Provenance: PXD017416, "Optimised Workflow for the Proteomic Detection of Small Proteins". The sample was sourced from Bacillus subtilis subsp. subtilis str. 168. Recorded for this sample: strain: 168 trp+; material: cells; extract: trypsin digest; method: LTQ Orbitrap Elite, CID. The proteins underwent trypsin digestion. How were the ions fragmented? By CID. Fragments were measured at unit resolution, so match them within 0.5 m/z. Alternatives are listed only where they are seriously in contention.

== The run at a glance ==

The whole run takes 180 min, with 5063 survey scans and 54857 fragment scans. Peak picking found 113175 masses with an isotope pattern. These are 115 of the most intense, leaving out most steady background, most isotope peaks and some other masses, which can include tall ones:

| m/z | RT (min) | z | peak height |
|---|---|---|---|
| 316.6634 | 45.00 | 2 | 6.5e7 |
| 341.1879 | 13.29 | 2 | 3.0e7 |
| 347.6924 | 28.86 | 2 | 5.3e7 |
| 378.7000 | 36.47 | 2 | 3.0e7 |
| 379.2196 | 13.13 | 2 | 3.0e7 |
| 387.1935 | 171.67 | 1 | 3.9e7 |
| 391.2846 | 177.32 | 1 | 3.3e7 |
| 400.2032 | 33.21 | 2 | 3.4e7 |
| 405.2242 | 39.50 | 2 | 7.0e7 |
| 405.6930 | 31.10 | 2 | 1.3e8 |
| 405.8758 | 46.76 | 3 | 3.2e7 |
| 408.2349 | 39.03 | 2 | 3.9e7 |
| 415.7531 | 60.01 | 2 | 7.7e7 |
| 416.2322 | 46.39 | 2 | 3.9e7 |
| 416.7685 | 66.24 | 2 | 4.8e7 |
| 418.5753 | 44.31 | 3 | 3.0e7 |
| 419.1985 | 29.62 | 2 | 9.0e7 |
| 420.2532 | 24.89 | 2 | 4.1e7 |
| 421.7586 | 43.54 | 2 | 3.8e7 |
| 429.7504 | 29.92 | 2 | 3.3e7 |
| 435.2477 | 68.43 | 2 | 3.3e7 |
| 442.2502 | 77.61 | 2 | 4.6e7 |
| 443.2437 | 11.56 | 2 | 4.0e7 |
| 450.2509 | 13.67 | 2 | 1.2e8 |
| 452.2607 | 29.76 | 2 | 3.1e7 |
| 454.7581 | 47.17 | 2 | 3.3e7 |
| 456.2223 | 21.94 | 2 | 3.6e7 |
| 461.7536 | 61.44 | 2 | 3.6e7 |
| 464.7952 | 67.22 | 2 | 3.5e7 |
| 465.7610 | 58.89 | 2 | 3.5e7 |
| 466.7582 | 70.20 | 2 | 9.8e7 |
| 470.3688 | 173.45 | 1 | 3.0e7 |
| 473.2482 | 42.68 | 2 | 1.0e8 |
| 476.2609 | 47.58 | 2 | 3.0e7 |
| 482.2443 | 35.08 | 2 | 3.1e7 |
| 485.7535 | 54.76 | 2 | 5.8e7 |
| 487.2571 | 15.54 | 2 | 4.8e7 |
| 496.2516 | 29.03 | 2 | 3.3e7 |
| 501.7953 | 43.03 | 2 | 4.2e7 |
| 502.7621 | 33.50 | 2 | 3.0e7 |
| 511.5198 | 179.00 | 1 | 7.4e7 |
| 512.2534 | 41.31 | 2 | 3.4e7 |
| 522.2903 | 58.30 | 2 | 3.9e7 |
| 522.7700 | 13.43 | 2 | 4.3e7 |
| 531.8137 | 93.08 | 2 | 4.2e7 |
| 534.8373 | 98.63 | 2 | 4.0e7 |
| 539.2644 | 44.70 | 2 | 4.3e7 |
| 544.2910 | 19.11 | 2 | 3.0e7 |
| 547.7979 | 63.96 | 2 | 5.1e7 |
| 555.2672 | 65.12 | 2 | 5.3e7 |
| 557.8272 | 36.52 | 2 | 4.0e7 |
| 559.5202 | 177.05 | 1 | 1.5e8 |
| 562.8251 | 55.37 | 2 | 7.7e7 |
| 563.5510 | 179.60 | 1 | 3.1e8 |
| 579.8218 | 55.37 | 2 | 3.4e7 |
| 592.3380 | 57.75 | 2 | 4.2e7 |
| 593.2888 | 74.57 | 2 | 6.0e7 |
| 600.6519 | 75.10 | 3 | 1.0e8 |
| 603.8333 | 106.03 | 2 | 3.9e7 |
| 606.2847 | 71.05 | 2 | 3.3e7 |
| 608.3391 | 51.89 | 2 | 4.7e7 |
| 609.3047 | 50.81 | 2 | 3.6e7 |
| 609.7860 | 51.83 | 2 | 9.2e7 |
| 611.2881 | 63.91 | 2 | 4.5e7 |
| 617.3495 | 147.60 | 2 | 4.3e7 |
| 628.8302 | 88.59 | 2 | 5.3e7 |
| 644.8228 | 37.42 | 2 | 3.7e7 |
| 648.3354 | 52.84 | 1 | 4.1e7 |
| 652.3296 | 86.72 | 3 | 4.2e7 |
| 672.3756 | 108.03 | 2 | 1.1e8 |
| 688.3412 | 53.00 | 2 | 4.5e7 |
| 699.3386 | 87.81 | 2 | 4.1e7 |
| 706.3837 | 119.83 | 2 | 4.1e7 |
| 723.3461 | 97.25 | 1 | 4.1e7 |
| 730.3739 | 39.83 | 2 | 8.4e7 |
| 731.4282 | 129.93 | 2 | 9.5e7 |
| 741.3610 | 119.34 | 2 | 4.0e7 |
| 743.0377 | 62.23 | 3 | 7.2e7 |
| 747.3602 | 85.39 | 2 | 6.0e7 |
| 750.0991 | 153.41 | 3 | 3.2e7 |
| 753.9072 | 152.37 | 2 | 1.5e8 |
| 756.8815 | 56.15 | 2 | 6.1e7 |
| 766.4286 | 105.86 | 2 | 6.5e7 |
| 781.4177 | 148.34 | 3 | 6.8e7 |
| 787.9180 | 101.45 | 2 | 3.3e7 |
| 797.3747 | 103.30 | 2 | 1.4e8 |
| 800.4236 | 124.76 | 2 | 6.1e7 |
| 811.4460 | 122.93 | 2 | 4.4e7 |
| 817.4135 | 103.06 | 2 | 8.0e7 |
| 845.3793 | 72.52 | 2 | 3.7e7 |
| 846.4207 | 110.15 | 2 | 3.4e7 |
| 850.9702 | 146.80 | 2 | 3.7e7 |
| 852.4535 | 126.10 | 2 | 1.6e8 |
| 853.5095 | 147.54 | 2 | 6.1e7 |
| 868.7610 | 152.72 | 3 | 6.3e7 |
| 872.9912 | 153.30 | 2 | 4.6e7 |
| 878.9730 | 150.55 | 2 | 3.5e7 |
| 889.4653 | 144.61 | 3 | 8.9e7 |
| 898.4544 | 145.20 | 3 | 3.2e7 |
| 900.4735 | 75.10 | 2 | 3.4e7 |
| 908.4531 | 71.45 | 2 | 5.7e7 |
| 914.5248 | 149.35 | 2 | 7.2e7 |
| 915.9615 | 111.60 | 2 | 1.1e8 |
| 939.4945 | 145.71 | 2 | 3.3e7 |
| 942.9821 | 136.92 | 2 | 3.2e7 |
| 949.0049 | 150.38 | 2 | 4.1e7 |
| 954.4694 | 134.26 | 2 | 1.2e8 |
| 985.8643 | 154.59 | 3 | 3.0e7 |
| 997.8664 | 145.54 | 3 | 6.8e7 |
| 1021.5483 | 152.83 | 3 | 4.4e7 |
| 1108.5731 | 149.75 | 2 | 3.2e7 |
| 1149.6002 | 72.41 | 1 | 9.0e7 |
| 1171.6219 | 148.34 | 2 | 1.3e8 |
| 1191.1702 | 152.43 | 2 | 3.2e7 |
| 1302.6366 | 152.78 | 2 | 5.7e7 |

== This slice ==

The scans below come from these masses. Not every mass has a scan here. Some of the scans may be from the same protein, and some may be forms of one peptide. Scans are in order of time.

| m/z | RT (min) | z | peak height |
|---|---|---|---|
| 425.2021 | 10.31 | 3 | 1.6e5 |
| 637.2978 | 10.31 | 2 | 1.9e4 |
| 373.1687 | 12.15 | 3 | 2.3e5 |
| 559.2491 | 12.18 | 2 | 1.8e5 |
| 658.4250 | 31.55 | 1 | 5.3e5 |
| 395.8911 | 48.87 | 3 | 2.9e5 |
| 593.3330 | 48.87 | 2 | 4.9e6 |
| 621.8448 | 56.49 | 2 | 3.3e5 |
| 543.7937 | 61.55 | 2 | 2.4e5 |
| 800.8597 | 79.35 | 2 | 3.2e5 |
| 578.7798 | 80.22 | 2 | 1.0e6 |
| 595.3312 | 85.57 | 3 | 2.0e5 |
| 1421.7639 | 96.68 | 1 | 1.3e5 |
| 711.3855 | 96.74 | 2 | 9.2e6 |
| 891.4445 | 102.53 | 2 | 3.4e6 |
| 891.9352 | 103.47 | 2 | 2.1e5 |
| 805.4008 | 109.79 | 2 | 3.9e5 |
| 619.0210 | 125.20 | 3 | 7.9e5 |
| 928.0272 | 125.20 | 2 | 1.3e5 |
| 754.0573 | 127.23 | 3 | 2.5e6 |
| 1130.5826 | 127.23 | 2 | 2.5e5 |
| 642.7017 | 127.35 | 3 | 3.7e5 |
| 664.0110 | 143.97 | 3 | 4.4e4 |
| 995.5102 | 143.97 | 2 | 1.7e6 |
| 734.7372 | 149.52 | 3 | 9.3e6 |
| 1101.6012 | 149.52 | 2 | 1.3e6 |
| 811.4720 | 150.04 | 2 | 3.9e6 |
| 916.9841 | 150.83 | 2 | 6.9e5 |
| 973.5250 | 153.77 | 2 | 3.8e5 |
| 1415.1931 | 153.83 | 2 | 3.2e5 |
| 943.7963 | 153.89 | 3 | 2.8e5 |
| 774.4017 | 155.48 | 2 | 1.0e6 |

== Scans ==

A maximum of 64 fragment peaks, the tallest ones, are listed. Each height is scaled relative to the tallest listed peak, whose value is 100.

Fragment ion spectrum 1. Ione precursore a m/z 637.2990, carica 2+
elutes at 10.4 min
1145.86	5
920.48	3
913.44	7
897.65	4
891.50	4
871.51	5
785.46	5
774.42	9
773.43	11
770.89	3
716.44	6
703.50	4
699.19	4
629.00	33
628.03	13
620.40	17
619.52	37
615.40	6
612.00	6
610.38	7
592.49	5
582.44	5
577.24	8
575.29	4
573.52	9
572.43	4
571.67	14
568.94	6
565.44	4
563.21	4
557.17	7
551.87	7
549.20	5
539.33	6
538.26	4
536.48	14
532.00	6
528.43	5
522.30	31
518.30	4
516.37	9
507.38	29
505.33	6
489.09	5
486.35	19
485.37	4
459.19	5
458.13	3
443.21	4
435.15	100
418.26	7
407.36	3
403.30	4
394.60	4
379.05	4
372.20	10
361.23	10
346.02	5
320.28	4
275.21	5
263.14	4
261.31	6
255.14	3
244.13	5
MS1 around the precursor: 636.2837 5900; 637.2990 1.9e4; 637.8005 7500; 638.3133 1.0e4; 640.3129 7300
Marked peaks: y3 +GER 361.23, y6 +HFK 773.43, b2 +NE 244.13, b3 +Q 372.20, b6 +EHF 785.46, b7 +K 913.44, p-18^2 628.03
Proposed peptide: NEQEHFKGER
Conf.: good
Alternative assignments: nothing close
Protein: Aldo-keto reductase IolS (iolS, P46336)

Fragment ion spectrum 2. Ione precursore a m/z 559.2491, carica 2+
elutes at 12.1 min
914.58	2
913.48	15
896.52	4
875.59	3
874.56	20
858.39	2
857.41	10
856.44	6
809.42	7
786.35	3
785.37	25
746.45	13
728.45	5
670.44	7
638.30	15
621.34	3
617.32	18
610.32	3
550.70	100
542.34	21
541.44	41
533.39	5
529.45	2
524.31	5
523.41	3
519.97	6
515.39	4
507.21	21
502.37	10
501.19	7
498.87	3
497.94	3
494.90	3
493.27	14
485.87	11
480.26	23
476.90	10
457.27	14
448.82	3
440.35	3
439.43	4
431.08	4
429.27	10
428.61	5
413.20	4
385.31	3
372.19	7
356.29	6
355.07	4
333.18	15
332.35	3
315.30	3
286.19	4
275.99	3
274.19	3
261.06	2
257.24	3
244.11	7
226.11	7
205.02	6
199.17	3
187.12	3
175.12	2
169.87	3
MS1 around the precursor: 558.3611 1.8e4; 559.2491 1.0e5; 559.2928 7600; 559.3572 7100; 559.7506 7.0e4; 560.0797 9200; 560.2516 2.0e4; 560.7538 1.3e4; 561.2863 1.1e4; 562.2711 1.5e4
Relative to scan 1, the neutral mass is about 156.10 Da lighter. Shared peaks include that scan's b2, b3, b6 and b7. Shifted by that mass: scan 1's y6 to 617.32 (y5 here).
Marked peaks: y3 +KGE 333.18, y4 +F 480.26, y5 +H 617.32, y6 +E 746.45, y7 +Q 874.56, y8^2 +E 502.37, b2 +NE 244.11, b3 +Q 372.19, b4 +E 501.19, b5 +H 638.30, b6 +F 785.37, b7 +K 913.48, b7^2 457.27, b8^2 +G 485.87, y2-18 187.12, y3-18 315.30, y6-18 728.45, y7-18 856.44, y7-17 857.41, y8-18^2 493.27, b2-18 226.11, b3-17 355.07, b5-17 621.34, b7-17 896.52, a5 610.32, p-18^2 550.70, b6 isotope 786.35, y7-17 isotope 858.39, y7 isotope 875.59, b7 isotope 914.58
Proposed peptide: NEQEHFKGE
Conf.: firm
Alternative assignments: nothing close
Protein: Aldo-keto reductase IolS (iolS, P46336)

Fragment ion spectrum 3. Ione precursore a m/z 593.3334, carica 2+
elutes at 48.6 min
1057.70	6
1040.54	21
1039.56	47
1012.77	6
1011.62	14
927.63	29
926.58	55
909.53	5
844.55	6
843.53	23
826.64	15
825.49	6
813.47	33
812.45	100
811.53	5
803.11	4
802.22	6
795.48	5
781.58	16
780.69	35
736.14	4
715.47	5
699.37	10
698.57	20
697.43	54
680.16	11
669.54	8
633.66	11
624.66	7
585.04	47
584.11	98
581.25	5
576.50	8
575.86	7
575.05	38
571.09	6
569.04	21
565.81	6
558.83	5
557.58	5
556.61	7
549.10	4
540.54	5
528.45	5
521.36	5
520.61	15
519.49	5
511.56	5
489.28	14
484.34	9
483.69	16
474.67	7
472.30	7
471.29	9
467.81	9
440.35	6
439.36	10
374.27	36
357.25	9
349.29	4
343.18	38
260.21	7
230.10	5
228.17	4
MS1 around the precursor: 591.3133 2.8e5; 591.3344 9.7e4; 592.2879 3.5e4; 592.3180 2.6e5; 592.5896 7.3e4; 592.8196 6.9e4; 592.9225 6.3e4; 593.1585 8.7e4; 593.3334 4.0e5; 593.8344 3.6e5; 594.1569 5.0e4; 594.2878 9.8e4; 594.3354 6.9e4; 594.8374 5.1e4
Marked peaks: y2 +IK 260.21, y3 +N 374.27, y4 +D 489.28, y6 +LI 715.47, y7 +Q 843.53, b2 +RA 228.17, b3 +D 343.18, b4 +Q 471.29, b6 +LI 697.43, b7 +D 812.45, b8 +N 926.58, b9 +I 1039.56, y3-17 357.25, y7-18 825.49, b7-17 795.48, b8-17 909.53, a9 or y9-18 1011.62, p-18^2 584.11, b6 isotope 698.57, b7 isotope 813.47, y7 isotope 844.55, b8 isotope 927.63, b9 isotope 1040.54
Proposed peptide: RADQLIDNIK
Conf.: firm
Alternative assignments: nothing close
Protein: Aldo-keto reductase IolS (iolS, P46336)

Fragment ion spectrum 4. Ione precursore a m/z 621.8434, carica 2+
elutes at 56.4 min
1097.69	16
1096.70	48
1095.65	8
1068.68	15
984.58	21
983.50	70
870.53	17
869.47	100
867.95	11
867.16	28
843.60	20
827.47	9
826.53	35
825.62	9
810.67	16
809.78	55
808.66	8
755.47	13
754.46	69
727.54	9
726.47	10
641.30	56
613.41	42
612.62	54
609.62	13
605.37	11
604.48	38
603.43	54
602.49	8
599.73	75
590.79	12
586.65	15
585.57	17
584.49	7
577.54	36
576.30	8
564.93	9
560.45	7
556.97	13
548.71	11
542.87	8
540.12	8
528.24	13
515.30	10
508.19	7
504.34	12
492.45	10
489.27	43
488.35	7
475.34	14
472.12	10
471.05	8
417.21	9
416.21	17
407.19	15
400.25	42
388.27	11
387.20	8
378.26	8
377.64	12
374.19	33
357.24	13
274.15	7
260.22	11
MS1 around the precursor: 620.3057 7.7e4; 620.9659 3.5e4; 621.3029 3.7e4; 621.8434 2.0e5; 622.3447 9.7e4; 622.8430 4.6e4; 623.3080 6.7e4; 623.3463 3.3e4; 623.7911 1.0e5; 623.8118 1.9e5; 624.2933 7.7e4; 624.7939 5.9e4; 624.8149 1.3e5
Against scan 3, the neutral mass is about 57.02 Da heavier. The peaks in common include that scan's y2, y3, y4 and y7. Shifted by that mass: scan 3's b3 to 400.25, b4 to 528.24, b6 to 754.46, b7 to 869.47, b8 to 983.50.
Marked peaks: y2 +IK 260.22, y3 +N 374.19, y4 +D 489.27, y5 +I 602.49, y7 +QL 843.60, y9^2 +AD 515.30, b3 +(+57.02)-RAD 400.25, b4 +Q 528.24, b5 +L 641.30, b6 +I 754.46, b7 +D 869.47, b8 +N 983.50, b8^2 492.45, b9 +I 1096.70, y3-17 357.24, y5-18 584.49, a6 726.47, p-18^2 612.62, b6 isotope 755.47, b7 isotope 870.53, b8 isotope 984.58, b9 isotope 1097.69
Proposed peptide: (+57.02)-RADQLIDNIK
Conf.: tentative
Alternative assignments: RAD(+57.02)QLIDNIK (speculative)
Protein: Aldo-keto reductase IolS (iolS, P46336), if the peptide is right

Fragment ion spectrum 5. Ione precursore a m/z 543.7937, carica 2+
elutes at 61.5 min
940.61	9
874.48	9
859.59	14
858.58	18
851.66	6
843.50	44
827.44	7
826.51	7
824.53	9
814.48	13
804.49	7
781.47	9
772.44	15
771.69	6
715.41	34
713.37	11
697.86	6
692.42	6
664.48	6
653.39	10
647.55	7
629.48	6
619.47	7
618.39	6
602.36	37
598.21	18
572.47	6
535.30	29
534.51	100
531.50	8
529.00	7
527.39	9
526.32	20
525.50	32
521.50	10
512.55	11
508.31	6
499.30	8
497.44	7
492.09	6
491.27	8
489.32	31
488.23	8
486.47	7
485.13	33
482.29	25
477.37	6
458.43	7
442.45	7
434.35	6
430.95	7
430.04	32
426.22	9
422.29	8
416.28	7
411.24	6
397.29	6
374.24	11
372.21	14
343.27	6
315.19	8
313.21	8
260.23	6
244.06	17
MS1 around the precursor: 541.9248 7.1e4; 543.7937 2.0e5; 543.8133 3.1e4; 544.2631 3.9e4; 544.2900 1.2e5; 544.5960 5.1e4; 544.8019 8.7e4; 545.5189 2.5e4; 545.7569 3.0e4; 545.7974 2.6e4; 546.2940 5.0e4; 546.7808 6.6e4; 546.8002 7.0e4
Against scan 3, this peptide measures about 99.08 Da lighter. Recurring here: scan 3's y2, y3, y4, y6 and y7. Moved by the same mass: scan 3's b3 to 244.06 (b2 here), b4 to 372.21 (b3 here), b6 to 598.21 (b5 here), b7 to 713.37 (b6 here), b8 to 827.44 (b7 here).
Marked peaks: y2 +IK 260.23, y3 +N 374.24, y4 +D 489.32, y5 +I 602.36, y6 +L 715.41, y7 +Q 843.50, y7^2 422.29, b2 +(+57.02)-AD 244.06, b3 +Q 372.21, b4 +L 485.13, b5 +I 598.21, b6 +D 713.37, b7 +N 827.44, y7-17 826.51, p-18^2 534.51
Proposed peptide: (+57.02)-ADQLIDNIK
Conf.: fair
Alternative assignments: AD(+57.02)QLIDNIK (speculative)
Protein: Aldo-keto reductase IolS (iolS, P46336), if the peptide is right

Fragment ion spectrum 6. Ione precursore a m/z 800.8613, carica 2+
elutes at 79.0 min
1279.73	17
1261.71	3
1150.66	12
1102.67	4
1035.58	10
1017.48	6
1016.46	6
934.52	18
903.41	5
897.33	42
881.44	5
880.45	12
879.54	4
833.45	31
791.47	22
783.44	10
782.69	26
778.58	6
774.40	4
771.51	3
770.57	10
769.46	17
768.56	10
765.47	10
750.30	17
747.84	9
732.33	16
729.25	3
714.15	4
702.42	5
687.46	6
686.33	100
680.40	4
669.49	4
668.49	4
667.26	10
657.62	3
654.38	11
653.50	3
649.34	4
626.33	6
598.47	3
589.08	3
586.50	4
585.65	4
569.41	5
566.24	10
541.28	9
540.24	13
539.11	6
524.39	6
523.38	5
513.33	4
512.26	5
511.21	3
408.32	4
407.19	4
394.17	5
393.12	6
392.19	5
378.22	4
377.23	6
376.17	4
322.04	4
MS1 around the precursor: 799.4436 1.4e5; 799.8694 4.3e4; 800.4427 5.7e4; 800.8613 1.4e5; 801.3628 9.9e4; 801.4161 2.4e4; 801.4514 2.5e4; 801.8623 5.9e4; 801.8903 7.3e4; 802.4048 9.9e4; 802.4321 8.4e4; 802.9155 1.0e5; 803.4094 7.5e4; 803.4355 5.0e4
Marked peaks: y6 686.33, y7 +F 833.45, y8 +T 934.52, y9 +T 1035.58, y10 +D 1150.66, y11 +E 1279.73, b2 +(+57.02)-YT 322.04, b4 +ED 566.24, b5 +T 667.26, b6 +T 768.56, y11-18 1261.71, b5-18 649.34, b6-18 750.30, b7-18 897.33, y6 isotope 687.46
Proposed peptide: (+57.02)-YTEDTTFPEGDLR
Conf.: fair
Alternative assignments: nothing close
Protein: Aldo-keto reductase IolS (iolS, P46336), if the peptide is right

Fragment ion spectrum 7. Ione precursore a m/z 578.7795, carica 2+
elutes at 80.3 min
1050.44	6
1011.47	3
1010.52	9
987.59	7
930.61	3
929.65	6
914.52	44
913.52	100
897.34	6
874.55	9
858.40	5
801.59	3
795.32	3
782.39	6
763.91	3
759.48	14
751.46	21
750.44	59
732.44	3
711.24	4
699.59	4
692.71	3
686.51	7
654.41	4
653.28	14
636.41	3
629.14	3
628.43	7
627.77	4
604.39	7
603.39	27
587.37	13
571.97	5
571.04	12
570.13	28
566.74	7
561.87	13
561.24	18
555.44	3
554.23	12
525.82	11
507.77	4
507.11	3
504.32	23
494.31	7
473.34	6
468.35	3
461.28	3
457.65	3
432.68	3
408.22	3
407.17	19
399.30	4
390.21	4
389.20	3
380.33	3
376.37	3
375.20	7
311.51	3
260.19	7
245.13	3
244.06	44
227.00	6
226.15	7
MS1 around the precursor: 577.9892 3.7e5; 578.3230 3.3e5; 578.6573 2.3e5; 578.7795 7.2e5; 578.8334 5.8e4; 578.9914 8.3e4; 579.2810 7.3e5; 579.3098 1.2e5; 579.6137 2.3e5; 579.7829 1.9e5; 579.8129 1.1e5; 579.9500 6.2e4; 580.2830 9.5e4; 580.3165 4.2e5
Marked peaks: y2 +IK 260.19, y3 +D 375.20, y4 +E 504.32, y5 +V 603.39, y6 +F 750.44, y7 +Y 913.52, b2 +DQ 244.06, b3 +Y 407.17, b4 +F 554.23, b5 +V 653.28, b6 +E 782.39, b7 +D 897.34, b8 +I 1010.52, y6-18 732.44, b2-18 226.15, b3-18 389.20, b3-17 390.21, p-18^2 570.13, b3 isotope 408.22, y5 isotope 604.39, b5 isotope 654.41, y6 isotope 751.46, y7 isotope 914.52, b8 isotope 1011.47
Proposed peptide: DQYFVEDIK
Conf.: firm
Alternative assignments: nothing close
Protein: Uncharacterized protein YdjI (ydjI, O34789)

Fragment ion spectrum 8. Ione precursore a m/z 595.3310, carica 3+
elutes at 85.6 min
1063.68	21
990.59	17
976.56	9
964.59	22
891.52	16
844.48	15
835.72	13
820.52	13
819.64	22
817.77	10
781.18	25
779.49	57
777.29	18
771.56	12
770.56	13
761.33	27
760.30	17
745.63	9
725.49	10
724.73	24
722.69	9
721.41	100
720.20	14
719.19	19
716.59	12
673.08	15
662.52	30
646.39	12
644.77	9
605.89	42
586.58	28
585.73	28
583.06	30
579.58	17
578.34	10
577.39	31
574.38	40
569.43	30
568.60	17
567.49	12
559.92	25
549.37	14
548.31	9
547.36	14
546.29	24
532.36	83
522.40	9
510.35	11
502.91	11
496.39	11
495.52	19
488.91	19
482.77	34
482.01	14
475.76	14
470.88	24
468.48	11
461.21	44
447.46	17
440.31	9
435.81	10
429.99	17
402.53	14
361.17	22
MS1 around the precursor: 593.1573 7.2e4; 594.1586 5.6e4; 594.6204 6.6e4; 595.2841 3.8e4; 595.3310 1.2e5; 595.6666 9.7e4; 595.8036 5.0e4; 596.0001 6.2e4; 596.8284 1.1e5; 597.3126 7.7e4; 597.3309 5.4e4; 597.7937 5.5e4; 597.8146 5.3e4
Marked peaks: y4 461.21, y5 +L 574.38, y6 +F 721.41, y8 +AV 891.52, y12^2 644.77, y14^2 +IR 779.49, b8^2 447.46, b9 +A 964.59, b9^2 482.77, b10 +V 1063.68, b10^2 532.36, b11^2 +F 605.89, b12^2 +L 662.52
Proposed peptide: LIIRPGQDAVFLNN(+0.98)GR
Conf.: good
Alternative assignments: LIIRPGQDAVFLN(+0.98)NGR (speculative)
Protein: Uncharacterized protein YdjI (ydjI, O34789)

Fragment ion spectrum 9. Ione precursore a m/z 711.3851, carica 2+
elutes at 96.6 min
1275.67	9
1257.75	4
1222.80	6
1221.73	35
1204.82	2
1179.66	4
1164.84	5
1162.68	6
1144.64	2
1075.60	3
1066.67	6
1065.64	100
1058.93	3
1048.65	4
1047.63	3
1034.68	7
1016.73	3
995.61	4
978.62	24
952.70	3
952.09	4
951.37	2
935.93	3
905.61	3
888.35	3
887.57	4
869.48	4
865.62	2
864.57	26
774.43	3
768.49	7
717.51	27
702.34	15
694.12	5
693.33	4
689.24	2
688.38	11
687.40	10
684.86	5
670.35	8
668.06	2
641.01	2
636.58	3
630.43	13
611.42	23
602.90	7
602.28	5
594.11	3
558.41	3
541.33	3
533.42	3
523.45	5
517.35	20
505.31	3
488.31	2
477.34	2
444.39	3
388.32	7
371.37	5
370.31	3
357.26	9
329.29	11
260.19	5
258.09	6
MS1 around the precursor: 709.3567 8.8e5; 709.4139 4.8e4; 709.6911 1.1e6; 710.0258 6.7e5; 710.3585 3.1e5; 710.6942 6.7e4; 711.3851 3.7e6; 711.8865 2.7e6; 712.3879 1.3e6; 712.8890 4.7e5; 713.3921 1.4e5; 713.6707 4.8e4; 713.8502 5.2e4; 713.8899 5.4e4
Marked peaks: y2 +LK 260.19, y3 +Q 388.32, y4 +E 517.35, y5 +L 630.43, y6 +S 717.51, y7 +F 864.57, y8 +N 978.62, y9 +S 1065.64, y9^2 533.42, y10 +V 1164.84, y11 +G 1221.73, y11^2 611.42, y12^2 +I 668.06, b3 +SIG 258.09, b4 +V 357.26, b5 +S 444.39, b6 +N 558.41, b9 +FSL 905.61, b10 +E 1034.68, b11 +Q 1162.68, b12 +L 1275.67, y3-18 370.31, y3-17 371.37, y9-18 1047.63, y9-17 1048.65, b6-17 541.33, b7-18 687.40, b7-17 688.38, b8-18 774.43, b9-18 887.57, b11-18 1144.64, b12-18 1257.75, a4 329.29, p-18^2 702.34, b7-17 isotope 689.24, y7 isotope 865.62, y9 isotope 1066.67, y11 isotope 1222.80
Proposed peptide: SIGVSNFSLEQLK
Conf.: firm
Alternative assignments: nothing close
Protein: Aldo-keto reductase IolS (iolS, P46336)

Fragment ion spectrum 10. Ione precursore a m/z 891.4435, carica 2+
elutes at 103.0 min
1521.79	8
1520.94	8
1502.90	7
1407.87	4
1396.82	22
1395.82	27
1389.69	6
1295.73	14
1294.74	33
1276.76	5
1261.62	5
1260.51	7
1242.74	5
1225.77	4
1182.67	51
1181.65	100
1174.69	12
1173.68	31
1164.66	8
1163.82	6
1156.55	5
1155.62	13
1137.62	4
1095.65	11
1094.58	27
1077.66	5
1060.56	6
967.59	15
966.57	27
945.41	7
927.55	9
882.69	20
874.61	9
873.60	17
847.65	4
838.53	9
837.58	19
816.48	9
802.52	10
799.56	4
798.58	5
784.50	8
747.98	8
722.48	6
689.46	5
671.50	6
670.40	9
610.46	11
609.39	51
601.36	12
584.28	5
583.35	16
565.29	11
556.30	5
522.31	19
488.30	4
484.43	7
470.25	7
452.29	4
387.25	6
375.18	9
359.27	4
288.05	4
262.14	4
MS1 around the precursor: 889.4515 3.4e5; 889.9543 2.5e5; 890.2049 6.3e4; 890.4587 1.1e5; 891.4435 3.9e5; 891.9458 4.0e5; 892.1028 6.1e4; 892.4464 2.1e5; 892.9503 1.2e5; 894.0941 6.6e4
Marked peaks: y2 +DK 262.14, y3 +I 375.18, y4 +F 522.31, y5 +S 609.39, y6 +I 722.48, y7 +D 837.58, y8 +E 966.57, y9 +Q 1094.58, y10 +S 1181.65, y11 +L 1294.74, y12 +T 1395.82, y13^2 +V 747.98, b3 +TAD 288.05, b4 +V 387.25, b5 +T 488.30, b6 +L 601.36, b8 +SQ 816.48, b9 +E 945.41, b10 +D 1060.56, b11 +I 1173.68, b13 +SF 1407.87, b14 +I 1520.94, y9-17 1077.66, y10-17 1164.66, y11-18 1276.76, y12-18^2 689.46, b5-18 470.25, b6-18 583.35, b7-18 670.40, b8-18 798.58, b9-18 927.55, b11-18 1155.62, b12-18 1242.74, b13-18 1389.69, b14-18 1502.90, a4 359.27, p-18^2 882.69, b6-18 isotope 584.28, y5 isotope 610.46, y7 isotope 838.53, y8 isotope 967.59, y9 isotope 1095.65, b11 isotope 1174.69, y10 isotope 1182.67, y11 isotope 1295.73, y12 isotope 1396.82, b14 isotope 1521.79
Proposed peptide: TADVTLSQEDISFIDK
Conf.: firm
Alternative assignments: nothing close
Protein: Aldo-keto reductase IolS (iolS, P46336)

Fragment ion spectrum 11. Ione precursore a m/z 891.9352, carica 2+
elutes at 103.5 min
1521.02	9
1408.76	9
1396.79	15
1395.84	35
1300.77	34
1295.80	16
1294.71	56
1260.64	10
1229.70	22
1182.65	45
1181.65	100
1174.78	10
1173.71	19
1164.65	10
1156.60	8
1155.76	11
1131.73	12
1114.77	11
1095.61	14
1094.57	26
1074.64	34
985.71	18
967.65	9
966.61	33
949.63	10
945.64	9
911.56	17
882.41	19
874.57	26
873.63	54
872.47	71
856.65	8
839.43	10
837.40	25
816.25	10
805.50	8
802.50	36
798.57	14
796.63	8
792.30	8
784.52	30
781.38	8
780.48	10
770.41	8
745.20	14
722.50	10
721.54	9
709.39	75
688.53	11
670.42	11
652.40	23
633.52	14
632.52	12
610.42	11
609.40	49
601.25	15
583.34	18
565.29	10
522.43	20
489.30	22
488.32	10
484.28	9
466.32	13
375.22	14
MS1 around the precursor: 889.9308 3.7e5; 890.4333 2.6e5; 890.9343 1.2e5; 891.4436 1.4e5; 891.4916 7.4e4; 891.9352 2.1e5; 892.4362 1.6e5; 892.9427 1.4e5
Marked peaks: y3 +IDK 375.22, y4 +F 522.43, y5 +S 609.40, y6 +I 722.50, y7 +D 837.40, y8 +E 966.61, y9 +Q 1094.57, y10 +S 1181.65, y11 +L 1294.71, y12 +T 1395.84, y14^2 +DV 805.50, b5 488.32, b6 +L 601.25, b7 +S 688.53, b9 +QE 945.64, b11 +DI 1173.71, b12 +S 1260.64, b14 +FI 1521.02, y10-17 1164.65, y14-18^2 796.63, b6-18 583.34, b7-18 670.42, b8-18 798.57, b11-18 1155.76, p-18^2 882.41, y5 isotope 610.42, y8 isotope 967.65, y9 isotope 1095.61, b11 isotope 1174.78, y10 isotope 1182.65, y11 isotope 1295.80, y12 isotope 1396.79
Proposed peptide: TADVTLSQEDISFIDK selected as M+1
Conf.: good
Alternative assignments: nothing close
Protein: Aldo-keto reductase IolS (iolS, P46336)

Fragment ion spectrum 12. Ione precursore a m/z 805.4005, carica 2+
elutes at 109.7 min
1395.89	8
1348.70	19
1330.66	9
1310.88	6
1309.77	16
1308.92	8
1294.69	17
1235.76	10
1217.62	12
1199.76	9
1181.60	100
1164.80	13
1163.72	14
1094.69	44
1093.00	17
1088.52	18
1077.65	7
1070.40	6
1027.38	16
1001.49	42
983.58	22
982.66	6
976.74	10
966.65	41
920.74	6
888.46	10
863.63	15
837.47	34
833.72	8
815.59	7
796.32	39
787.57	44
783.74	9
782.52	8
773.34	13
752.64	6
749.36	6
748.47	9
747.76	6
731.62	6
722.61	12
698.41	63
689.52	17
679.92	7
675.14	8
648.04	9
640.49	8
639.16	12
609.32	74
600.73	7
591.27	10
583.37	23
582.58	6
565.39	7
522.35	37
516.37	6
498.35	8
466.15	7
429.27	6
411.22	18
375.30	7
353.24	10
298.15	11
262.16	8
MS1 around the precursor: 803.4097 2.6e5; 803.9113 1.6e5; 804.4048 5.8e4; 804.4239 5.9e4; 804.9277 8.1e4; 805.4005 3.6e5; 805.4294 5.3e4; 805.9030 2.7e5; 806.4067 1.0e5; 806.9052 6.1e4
Against scan 10, the neutral mass is about 172.09 Da lighter. The peaks in common include that scan's y4, y5, y6, y7, y8, y9, y10 and y11. Shifted by that mass: scan 10's b6 to 429.27 (b4 here), b9 to 773.34 (b7 here), b10 to 888.46 (b8 here), b11 to 1001.49 (b9 here), b13 to 1235.76 (b11 here).
Marked peaks: y2 +DK 262.16, y3 +I 375.30, y4 +F 522.35, y5 +S 609.32, y6 +I 722.61, y7 +D 837.47, y8 +E 966.65, y9 +Q 1094.69, y10 +S 1181.60, y11 +L 1294.69, y11^2 648.04, y12^2 +T 698.41, b4 429.27, b5 +S 516.37, b7 +QE 773.34, b8 +D 888.46, b9 +I 1001.49, b10 +S 1088.52, b11 +F 1235.76, b12 +I 1348.70, y9-17 1077.65, y12-18^2 689.52, b3-18 298.15, b4-18 411.22, b5-18 498.35, b9-18 983.58, b10-18 1070.40, b11-18 1217.62, b12-18 1330.66, y10^2 or y5-18 591.27, p-18^2 796.32
Proposed peptide: DVTLSQEDISFIDK
Conf.: firm
Alternative assignments: nothing close
Protein: Aldo-keto reductase IolS (iolS, P46336)

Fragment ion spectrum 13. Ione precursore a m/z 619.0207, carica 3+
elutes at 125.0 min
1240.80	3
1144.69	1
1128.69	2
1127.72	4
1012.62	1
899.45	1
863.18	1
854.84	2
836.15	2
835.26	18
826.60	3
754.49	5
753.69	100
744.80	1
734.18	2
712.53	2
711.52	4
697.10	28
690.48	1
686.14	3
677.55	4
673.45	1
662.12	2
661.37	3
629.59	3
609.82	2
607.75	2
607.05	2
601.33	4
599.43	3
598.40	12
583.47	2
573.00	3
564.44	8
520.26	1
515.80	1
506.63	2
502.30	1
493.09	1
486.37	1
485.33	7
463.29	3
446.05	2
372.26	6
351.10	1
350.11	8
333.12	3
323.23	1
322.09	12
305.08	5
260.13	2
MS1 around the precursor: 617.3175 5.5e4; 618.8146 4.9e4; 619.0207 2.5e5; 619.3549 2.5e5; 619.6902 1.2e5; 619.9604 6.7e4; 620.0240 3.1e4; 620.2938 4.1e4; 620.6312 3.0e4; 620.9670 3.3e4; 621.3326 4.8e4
Marked peaks: y4 372.26, y5 +I 485.33, y6 +L 598.40, y7 +I 711.52, y8 +D 826.60, y11^2 +PEI 583.47, y12^2 +R 661.37, y13^2 +A 697.10, y14^2 +L 753.69, y15^2 +Y 835.26, b2 +WY 350.11, b3 +L 463.29, b9^2 573.00, b10^2 +I 629.59, b11^2 +L 686.14, a2 322.09, b2 isotope 351.10, y5 isotope 486.37, y6 isotope 599.43, y7 isotope 712.53
Proposed peptide: WYLARPEIDILIPGAK
Conf.: firm
Alternative assignments: nothing close
Protein: Aldo-keto reductase IolS (iolS, P46336)

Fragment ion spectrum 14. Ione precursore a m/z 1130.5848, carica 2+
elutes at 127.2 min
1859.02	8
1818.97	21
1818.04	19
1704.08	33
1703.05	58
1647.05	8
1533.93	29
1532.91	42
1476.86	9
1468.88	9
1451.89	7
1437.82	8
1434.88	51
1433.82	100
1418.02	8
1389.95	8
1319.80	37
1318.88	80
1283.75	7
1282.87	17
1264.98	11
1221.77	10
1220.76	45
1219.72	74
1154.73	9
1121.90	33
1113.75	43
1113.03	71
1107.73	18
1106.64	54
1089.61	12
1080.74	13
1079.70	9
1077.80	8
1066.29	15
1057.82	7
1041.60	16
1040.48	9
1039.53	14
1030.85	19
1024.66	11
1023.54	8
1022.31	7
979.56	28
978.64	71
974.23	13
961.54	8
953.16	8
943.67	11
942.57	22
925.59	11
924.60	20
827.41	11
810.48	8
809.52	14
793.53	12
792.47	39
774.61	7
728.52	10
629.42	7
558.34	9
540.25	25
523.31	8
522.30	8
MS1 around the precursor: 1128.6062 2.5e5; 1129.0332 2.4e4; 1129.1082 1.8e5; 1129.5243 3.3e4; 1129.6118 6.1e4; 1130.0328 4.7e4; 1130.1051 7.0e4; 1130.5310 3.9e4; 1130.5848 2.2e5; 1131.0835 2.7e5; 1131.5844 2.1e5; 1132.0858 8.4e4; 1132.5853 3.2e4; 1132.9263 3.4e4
Marked peaks: y5 629.42, y6 +Y 792.47, y8 +GE 978.64, y9 +Q 1106.64, y10 +L 1219.72, y11 +V 1318.88, y12 +D 1433.82, y13 +V 1532.91, y15 +GL 1703.05, y16 +D 1818.04, y18^2 +NK 1030.85, y19^2 +A 1066.29, b5 558.34, b7 +GL 728.52, b8 +V 827.41, b9 +D 942.57, b10 +V 1041.60, b11 +L 1154.73, b12 +Q 1282.87, b14 +GE 1468.88, b17 +YNL 1859.02, y6-18 774.61, y8-17 961.54, y9-17 1089.61, b5-18 540.25, b8-18 809.52, b9-18 924.60, b10-18 1023.54, b10-17 1024.66, b14-17 1451.89, p-18^2 1121.90, y6 isotope 793.53, b9 isotope 943.67, y8 isotope 979.56, y9 isotope 1107.73, y10 isotope 1220.76, b12 isotope 1283.75, y11 isotope 1319.80, y12 isotope 1434.88, y13 isotope 1533.93, y15 isotope 1704.08, y16 isotope 1818.97
Proposed peptide: EANKDGLVDVLQGEYNLLNR
Conf.: firm
Alternative assignments: nothing close
Protein: Aldo-keto reductase IolS (iolS, P46336)

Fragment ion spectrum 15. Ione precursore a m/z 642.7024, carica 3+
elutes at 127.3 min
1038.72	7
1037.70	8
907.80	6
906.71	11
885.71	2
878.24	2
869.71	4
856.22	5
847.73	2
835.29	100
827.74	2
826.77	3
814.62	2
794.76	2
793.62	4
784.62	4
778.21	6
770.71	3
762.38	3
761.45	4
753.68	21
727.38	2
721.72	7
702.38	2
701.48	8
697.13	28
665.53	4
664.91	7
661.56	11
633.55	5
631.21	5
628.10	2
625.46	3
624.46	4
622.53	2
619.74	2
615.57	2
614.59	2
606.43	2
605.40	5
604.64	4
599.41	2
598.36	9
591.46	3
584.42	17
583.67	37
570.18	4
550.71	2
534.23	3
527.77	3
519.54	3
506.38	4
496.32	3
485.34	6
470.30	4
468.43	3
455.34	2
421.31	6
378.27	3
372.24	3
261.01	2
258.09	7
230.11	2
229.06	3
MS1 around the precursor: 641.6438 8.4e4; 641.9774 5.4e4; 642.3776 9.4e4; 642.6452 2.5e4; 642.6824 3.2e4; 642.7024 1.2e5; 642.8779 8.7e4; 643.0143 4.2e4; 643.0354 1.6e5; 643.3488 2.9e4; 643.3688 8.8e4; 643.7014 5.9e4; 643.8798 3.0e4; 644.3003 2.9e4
Relative to scan 13, this peptide measures about 71.05 Da heavier. Shared peaks include scan 13's y4, y5, y6, y11^2, y12^2, y13^2, y14^2 and y15^2. Shifted by that mass, divided by the ion's charge: that scan's b2 to 421.31 (b3 here), b3 to 534.23 (b4 here), b10^2 to 664.91 (b11^2 here).
Marked peaks: y4 372.24, y5 +I 485.34, y6 +L 598.36, y9^2 +IDI 470.30, y11^2 +PE 583.67, y12^2 +R 661.56, y13^2 +A 697.13, y14^2 +L 753.68, y15^2 +Y 835.29, b3 +AWY 421.31, b4 +L 534.23, b5 +A 605.40, b6 +R 761.45, b11^2 664.91, y6 isotope 599.41, b5 isotope 606.43
Proposed peptide: AWYLARPEIDILIPGAK
Conf.: firm
Alternative assignments: nothing close
Protein: Aldo-keto reductase IolS (iolS, P46336)

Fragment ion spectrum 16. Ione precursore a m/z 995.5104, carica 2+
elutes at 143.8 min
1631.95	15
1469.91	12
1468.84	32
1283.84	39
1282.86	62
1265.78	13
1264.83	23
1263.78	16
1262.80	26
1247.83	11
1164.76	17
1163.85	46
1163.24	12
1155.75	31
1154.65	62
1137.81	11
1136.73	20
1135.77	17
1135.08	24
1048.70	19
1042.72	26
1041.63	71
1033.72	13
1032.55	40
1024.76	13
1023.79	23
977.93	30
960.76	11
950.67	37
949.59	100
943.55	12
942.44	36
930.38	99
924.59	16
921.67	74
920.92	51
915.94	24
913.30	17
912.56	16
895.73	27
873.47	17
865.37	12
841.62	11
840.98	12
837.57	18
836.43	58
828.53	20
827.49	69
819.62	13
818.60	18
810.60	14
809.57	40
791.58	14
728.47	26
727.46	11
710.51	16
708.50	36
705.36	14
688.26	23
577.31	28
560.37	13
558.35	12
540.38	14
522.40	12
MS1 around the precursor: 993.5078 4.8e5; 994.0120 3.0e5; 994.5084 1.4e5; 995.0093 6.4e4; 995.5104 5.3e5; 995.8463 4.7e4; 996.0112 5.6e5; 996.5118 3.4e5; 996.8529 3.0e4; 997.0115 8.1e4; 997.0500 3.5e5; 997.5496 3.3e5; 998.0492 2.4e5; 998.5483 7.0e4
Relative to scan 14, the neutral mass is about 270.15 Da lighter. Recurring here: scan 14's b5, b7, b8, b9, b10, b11, b12 and b14. Moved by the same mass: scan 14's y6 to 522.40 (y4 here), y8 to 708.50 (y6 here), y9 to 836.43 (y7 here), y10 to 949.59 (y8 here), y11 to 1048.70 (y9 here).
Marked peaks: y4 522.40, y6 +GE 708.50, y7 +Q 836.43, y8 +L 949.59, y9 +V 1048.70, y10 +D 1163.85, y11 +V 1262.80, y16^2 895.73, b5 558.35, b7 +GL 728.47, b8 +V 827.49, b9 +D 942.44, b10 +V 1041.63, b11 +L 1154.65, b12 +Q 1282.86, b14 +GE 1468.84, b15 +Y 1631.95, y7-18 818.60, b5-18 540.38, b7-18 710.51, b8-18 809.57, b9-18 924.59, b11-18 1136.73, b12-18 1264.83, b8-18 isotope 810.60, b8 isotope 828.53, y7 isotope 837.57, b9 isotope 943.55, y8 isotope 950.67, b10 isotope 1042.72, b11-18 isotope 1137.81, b11 isotope 1155.75, y10 isotope 1164.76, y11 isotope 1263.78, b12 isotope 1283.84, b14 isotope 1469.91
Proposed peptide: EANKDGLVDVLQGEYNLL
Conf.: firm
Alternative assignments: nothing close
Protein: Aldo-keto reductase IolS (iolS, P46336)

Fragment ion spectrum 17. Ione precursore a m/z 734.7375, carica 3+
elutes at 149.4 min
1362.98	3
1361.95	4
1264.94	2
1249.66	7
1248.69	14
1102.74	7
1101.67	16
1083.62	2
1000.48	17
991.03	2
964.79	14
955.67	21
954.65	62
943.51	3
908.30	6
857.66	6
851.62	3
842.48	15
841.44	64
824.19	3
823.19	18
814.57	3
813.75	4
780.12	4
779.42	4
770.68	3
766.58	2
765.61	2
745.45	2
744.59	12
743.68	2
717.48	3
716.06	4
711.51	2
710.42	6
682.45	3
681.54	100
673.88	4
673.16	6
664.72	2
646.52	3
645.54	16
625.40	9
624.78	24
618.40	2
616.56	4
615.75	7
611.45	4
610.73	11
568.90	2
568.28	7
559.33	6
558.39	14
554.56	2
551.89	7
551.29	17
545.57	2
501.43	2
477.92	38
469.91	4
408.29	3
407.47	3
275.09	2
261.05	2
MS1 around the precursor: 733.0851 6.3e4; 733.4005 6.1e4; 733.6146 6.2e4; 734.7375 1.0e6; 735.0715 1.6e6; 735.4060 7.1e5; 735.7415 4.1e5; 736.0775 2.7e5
Marked peaks: y5 501.43, y6 +G 558.39, y7 +S 645.54, y8 +V 744.59, y9 +L 857.66, y10 +P 954.65, y10^2 477.92, y12 +YF 1264.94, y13 +P 1361.95, y13^2 681.54, b7 841.44, b10 +PYF 1248.69, b10^2 624.78, b13^2 +PLV 779.42, b14^2 +S 823.19, b15^2 +G 851.62, b17^2 +LL 964.79, b18^2 +A 1000.48, b6-18 710.42, b9^2 or y11^2 551.29, b9 or y11 1101.67, y6 isotope 559.33, y7 isotope 646.52, b6-18 isotope 711.51, y8 isotope 745.45, b7 isotope 842.48, y10 isotope 955.67, b10 isotope 1249.66, y13 isotope 1362.98
Proposed peptide: EHNISFIPYFPLVSGLLAGK
Conf.: firm
Alternative assignments: nothing close
Protein: Aldo-keto reductase IolS (iolS, P46336)

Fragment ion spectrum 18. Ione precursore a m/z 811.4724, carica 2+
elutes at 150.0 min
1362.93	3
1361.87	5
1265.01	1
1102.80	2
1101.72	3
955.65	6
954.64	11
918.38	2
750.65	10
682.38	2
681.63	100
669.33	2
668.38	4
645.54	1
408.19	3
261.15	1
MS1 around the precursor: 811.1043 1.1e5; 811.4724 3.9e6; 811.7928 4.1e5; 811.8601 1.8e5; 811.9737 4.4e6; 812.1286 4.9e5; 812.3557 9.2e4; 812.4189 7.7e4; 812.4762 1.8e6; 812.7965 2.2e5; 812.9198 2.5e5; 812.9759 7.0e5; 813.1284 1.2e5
Compared with scan 17, the neutral mass is about 580.26 Da lighter. The peaks in common include scan 17's y10, y13 and y13^2. Shifted by that mass: scan 17's b7 to 261.15 (b2 here), b10 to 668.38 (b5 here).
Marked peaks: y10 954.64, y11 +F 1101.72, y13 +PY 1361.87, y13^2 681.63, b2 +FI 261.15, b5 +PYF 668.38, b5 isotope 669.33, y10 isotope 955.65, y11 isotope 1102.80, y13 isotope 1362.93
Proposed peptide: FIPYFPLVSGLLAGK
Conf.: good
Alternative assignments: nothing close
Protein: Aldo-keto reductase IolS (iolS, P46336)

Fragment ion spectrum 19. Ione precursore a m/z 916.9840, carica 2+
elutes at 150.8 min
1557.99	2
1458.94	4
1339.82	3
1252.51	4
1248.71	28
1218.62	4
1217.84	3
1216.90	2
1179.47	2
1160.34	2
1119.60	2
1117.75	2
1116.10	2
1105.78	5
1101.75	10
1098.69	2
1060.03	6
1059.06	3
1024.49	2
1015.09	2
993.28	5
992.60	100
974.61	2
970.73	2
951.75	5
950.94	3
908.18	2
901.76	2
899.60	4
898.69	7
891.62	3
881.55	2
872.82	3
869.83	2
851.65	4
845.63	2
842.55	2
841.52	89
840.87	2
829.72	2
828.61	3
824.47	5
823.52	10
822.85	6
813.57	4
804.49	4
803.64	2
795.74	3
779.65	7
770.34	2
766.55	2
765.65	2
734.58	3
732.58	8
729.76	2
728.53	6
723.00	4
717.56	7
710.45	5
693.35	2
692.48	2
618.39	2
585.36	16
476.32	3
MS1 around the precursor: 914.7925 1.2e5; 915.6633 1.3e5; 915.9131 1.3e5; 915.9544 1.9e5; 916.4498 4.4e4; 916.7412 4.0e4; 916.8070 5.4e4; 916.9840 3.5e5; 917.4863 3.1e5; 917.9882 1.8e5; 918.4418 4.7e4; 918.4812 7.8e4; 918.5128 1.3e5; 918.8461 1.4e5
Against scan 17, the neutral mass is about 369.24 Da lighter. The peaks in common include scan 17's b7 and b10. Shifted by that mass: scan 17's y10 to 585.36 (y6 here), y13 to 992.60 (y9 here).
Marked peaks: y6 585.36, y7 +F 732.58, y9 +PY 992.60, y10 +I 1105.78, y12 +SF 1339.82, b6 728.53, b7 +I 841.52, b9 +PY 1101.75, b10 +F 1248.71, b12 +PL 1458.94, b13 +V 1557.99, y9-18 974.61, b4-18 476.32, b6-18 710.45, b7-18 823.52, a7 813.57, b7 isotope 842.55
Proposed peptide: EHNISFIPYFPLVSGL
Conf.: firm
Alternative assignments: nothing close
Protein: Aldo-keto reductase IolS (iolS, P46336)

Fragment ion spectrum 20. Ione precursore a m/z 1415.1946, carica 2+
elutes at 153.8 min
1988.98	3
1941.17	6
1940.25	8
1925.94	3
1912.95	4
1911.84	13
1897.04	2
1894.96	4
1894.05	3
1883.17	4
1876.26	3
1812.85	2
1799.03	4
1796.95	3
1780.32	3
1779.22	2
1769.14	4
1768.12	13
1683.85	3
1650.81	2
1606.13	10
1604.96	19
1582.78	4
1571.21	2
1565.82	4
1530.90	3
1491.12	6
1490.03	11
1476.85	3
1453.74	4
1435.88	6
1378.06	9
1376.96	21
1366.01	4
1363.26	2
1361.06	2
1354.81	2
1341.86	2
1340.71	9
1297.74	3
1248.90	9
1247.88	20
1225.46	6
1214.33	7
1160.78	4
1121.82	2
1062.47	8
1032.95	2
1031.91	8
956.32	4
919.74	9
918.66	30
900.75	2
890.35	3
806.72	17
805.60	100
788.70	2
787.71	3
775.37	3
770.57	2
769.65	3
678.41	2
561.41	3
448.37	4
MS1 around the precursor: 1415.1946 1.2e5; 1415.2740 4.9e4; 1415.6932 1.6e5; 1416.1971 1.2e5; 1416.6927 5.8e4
Marked peaks: y4 448.37, y5 +L 561.41, y7 +PF 805.60, y8 +I 918.66, y9 +I 1031.91, y10 +E 1160.78, y11 +S 1247.88, y12 +E 1376.96, y13 +I 1490.03, y14 +D 1604.96, y15 +Y 1768.12, y16 +D 1883.17, y17 +G 1940.25, y24^2 1366.01, b7 775.37, b8 +D 890.35, b10 +GD 1062.47, b11 +Y 1225.46, b12 +D 1340.71, b13 +I 1453.74, b14 +E 1582.78, b16 +SE 1799.03, b17 +I 1911.84, y7-18 787.71, y8-18 900.75, b13-18 1435.88, b14-17 1565.82, b17-18 1894.05, y7 isotope 806.72, y8 isotope 919.74, y9 isotope 1032.95, y11 isotope 1248.90, b12 isotope 1341.86, y12 isotope 1378.06, y13 isotope 1491.12, y14 isotope 1606.13, y15 isotope 1769.14, b17 isotope 1912.95, y17 isotope 1941.17
Proposed peptide: VEGVFQDDGDYDIESEIIPFLSTLK
Conf.: firm
Alternative assignments: nothing close
Protein: Uncharacterized protein YdjI (ydjI, O34789)

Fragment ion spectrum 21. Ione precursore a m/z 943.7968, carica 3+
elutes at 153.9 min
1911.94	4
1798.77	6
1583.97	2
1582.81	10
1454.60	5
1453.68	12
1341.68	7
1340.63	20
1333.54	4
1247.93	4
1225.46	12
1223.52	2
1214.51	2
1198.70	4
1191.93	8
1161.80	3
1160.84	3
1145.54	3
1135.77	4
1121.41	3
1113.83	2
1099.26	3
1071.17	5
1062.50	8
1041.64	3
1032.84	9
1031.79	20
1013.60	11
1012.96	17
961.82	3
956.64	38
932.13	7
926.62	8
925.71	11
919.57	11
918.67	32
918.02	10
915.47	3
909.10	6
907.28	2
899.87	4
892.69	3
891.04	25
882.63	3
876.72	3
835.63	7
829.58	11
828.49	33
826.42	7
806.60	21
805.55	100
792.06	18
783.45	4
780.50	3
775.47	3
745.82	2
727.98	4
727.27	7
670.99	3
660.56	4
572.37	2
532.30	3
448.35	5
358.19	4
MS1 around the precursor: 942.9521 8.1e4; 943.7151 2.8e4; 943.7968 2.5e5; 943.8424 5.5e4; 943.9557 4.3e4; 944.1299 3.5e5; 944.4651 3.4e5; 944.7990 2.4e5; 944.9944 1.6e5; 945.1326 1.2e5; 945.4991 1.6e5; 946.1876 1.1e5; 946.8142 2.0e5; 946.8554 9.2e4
The same neutral mass as scan 20, in a different charge state and at about the same time. The peaks in common include that scan's b16, b17, y4, y7, y8, y9, y10 and y11.
Marked peaks: y4 448.35, y7 +PFL 805.55, y8 +I 918.67, y9 +I 1031.79, y10 +E 1160.84, y11 +S 1247.93, b5 532.30, b7 +QD 775.47, b10 +DGD 1062.50, b11 +Y 1225.46, b12 +D 1340.63, b12^2 670.99, b13 +I 1453.68, b14 +E 1582.81, b14^2 792.06, b15^2 +S 835.63, b16 +E 1798.77, b16^2 899.87, b17 +I 1911.94, b17^2 956.64, b18^2 +I 1012.96, b21^2 +PFL 1191.93, b15-18^2 826.42, b16-18^2 891.04, y7 isotope 806.60, y8 isotope 919.57, y9 isotope 1032.84, y10 isotope 1161.80, b12 isotope 1341.68, b13 isotope 1454.60, b14 isotope 1583.97
Proposed peptide: VEGVFQDDGDYDIESEIIPFLSTLK
Conf.: firm
Alternative assignments: nothing close
Protein: Uncharacterized protein YdjI (ydjI, O34789)

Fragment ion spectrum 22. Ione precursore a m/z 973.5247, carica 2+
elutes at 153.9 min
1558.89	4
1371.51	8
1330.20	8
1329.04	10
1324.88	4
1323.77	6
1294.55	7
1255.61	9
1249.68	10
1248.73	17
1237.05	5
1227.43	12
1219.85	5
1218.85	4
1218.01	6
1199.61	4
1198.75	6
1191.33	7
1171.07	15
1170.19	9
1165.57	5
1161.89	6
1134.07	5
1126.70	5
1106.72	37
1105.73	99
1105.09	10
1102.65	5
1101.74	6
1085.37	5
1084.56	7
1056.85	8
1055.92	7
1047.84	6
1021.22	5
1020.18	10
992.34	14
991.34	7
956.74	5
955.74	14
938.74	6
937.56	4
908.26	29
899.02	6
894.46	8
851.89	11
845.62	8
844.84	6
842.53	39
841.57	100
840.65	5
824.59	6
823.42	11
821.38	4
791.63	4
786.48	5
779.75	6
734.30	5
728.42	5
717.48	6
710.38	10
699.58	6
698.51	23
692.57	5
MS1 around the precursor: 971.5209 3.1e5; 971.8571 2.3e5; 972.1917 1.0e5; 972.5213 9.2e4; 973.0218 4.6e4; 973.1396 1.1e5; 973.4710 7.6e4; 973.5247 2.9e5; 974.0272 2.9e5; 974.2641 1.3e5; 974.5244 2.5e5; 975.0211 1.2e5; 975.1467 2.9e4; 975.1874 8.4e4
Against scan 19, this peptide measures about 113.08 Da heavier. Recurring here: that scan's b6, b7, b9 and b10. Shifted by that mass: that scan's y6 to 698.51 (y7 here), y7 to 845.62 (y8 here), y9 to 1105.73 (y10 here).
Marked peaks: y7 698.51, y8 +F 845.62, y10 +PY 1105.73, b6 728.42, b7 +I 841.57, b9 +PY 1101.74, b10 +F 1248.73, b16^2 908.26, b6-18 710.38, b7-18 823.42, b9-17 1084.56, y7 isotope 699.58, b7 isotope 842.53, b9-17 isotope 1085.37, y10 isotope 1106.72, b10 isotope 1249.68
Proposed peptide: EHNISFIPYFPLVSGLL
Conf.: firm
Alternative assignments: nothing close
Protein: Aldo-keto reductase IolS (iolS, P46336)

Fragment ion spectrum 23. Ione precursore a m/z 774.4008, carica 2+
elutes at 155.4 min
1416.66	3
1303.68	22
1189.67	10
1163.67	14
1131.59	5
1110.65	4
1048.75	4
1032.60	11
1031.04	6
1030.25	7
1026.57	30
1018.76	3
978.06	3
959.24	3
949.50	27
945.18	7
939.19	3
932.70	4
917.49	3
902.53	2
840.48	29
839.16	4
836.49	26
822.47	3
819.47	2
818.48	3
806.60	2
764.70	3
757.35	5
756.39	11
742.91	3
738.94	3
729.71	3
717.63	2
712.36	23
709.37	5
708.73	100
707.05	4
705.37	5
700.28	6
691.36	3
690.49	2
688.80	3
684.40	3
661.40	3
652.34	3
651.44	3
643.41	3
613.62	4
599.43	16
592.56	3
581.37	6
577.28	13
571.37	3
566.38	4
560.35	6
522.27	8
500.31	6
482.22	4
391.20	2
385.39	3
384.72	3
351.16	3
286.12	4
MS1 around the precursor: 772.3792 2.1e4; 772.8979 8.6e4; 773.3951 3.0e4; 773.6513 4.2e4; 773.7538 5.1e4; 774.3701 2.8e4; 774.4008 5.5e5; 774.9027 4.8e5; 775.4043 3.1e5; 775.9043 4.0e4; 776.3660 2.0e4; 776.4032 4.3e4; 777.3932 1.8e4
Relative to scan 16, the neutral mass is about 442.22 Da lighter. The peaks in common include scan 16's y4, y7, y8, y9 and y10. Shifted by that mass: that scan's b7 to 286.12 (b3 here), b8 to 385.39 (b4 here), b9 to 500.31 (b5 here), b10 to 599.43 (b6 here), b11 to 712.36 (b7 here).
Marked peaks: y4 522.27, y5 +E 651.44, y7 +QG 836.49, y8 +L 949.50, y9 +V 1048.75, y10 +D 1163.67, b3 +DGL 286.12, b4 +V 385.39, b5 +D 500.31, b6 +V 599.43, b7 +L 712.36, b8 +Q 840.48, b10 +GE 1026.57, b11 +Y 1189.67, b12 +N 1303.68, b13 +L 1416.66, y6-18 690.49, y6-17 691.36, y7-18 818.48, b5-18 482.22, b6-18 581.37, b8-18 822.47, a6 571.37
Proposed peptide: DGLVDVLQGEYNLL
Conf.: firm
Alternative assignments: nothing close
Protein: Aldo-keto reductase IolS (iolS, P46336)

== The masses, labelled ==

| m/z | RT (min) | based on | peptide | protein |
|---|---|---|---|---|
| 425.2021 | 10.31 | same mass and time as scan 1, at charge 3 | NEQEHFKGER | iolS |
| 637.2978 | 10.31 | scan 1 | NEQEHFKGER | iolS |
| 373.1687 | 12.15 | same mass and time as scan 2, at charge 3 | NEQEHFKGE | iolS |
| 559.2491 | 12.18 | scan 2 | NEQEHFKGE | iolS |
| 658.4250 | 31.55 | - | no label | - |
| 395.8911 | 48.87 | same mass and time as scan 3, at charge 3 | RADQLIDNIK | iolS |
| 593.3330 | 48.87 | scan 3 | RADQLIDNIK | iolS |
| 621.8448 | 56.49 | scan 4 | (+57.02)-RADQLIDNIK (uncertain) | iolS, if the peptide is right |
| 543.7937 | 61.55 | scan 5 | (+57.02)-ADQLIDNIK (uncertain) | iolS, if the peptide is right |
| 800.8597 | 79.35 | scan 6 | (+57.02)-YTEDTTFPEGDLR (uncertain) | iolS, if the peptide is right |
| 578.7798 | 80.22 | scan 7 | DQYFVEDIK | ydjI |
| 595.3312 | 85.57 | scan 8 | LIIRPGQDAVFLNN(+0.98)GR (site uncertain) | ydjI |
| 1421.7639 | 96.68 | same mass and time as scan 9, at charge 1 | SIGVSNFSLEQLK | iolS |
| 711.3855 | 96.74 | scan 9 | SIGVSNFSLEQLK | iolS |
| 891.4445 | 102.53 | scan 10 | TADVTLSQEDISFIDK | iolS |
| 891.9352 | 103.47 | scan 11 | TADVTLSQEDISFIDK selected as M+1 | iolS |
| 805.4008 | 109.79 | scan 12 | DVTLSQEDISFIDK | iolS |
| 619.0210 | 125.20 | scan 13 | WYLARPEIDILIPGAK | iolS |
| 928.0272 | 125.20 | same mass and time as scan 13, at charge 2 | WYLARPEIDILIPGAK | iolS |
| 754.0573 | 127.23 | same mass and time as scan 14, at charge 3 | EANKDGLVDVLQGEYNLLNR | iolS |
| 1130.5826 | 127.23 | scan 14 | EANKDGLVDVLQGEYNLLNR | iolS |
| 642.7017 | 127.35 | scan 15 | AWYLARPEIDILIPGAK | iolS |
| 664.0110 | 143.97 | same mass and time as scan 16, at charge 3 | EANKDGLVDVLQGEYNLL | iolS |
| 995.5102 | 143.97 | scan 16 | EANKDGLVDVLQGEYNLL | iolS |
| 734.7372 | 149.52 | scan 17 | EHNISFIPYFPLVSGLLAGK | iolS |
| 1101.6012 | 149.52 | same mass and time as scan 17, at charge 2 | EHNISFIPYFPLVSGLLAGK | iolS |
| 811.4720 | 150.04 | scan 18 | FIPYFPLVSGLLAGK | iolS |
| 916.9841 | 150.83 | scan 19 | EHNISFIPYFPLVSGL | iolS |
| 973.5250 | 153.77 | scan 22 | EHNISFIPYFPLVSGLL | iolS |
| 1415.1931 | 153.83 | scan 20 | VEGVFQDDGDYDIESEIIPFLSTLK | ydjI |
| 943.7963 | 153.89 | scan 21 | VEGVFQDDGDYDIESEIIPFLSTLK | ydjI |
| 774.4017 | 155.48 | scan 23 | DGLVDVLQGEYNLL | iolS |

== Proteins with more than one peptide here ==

- Scans 1, 2, 3, 9, 10, 11, 12, 13, 14, 15, 16, 17, 18, 19, 22 and 23: 15 peptides of Aldo-keto reductase IolS (iolS, P46336). These scans cover residues 151-183, 195-214, 228-237 and 265-307 of its 310 residues. Scans 4, 5 and 6 may belong here too.
- Scans 7, 8, 20 and 21: 3 peptides of Uncharacterized protein YdjI (ydjI, O34789). These scans cover residues 37-77 and 147-155 of its 323 residues.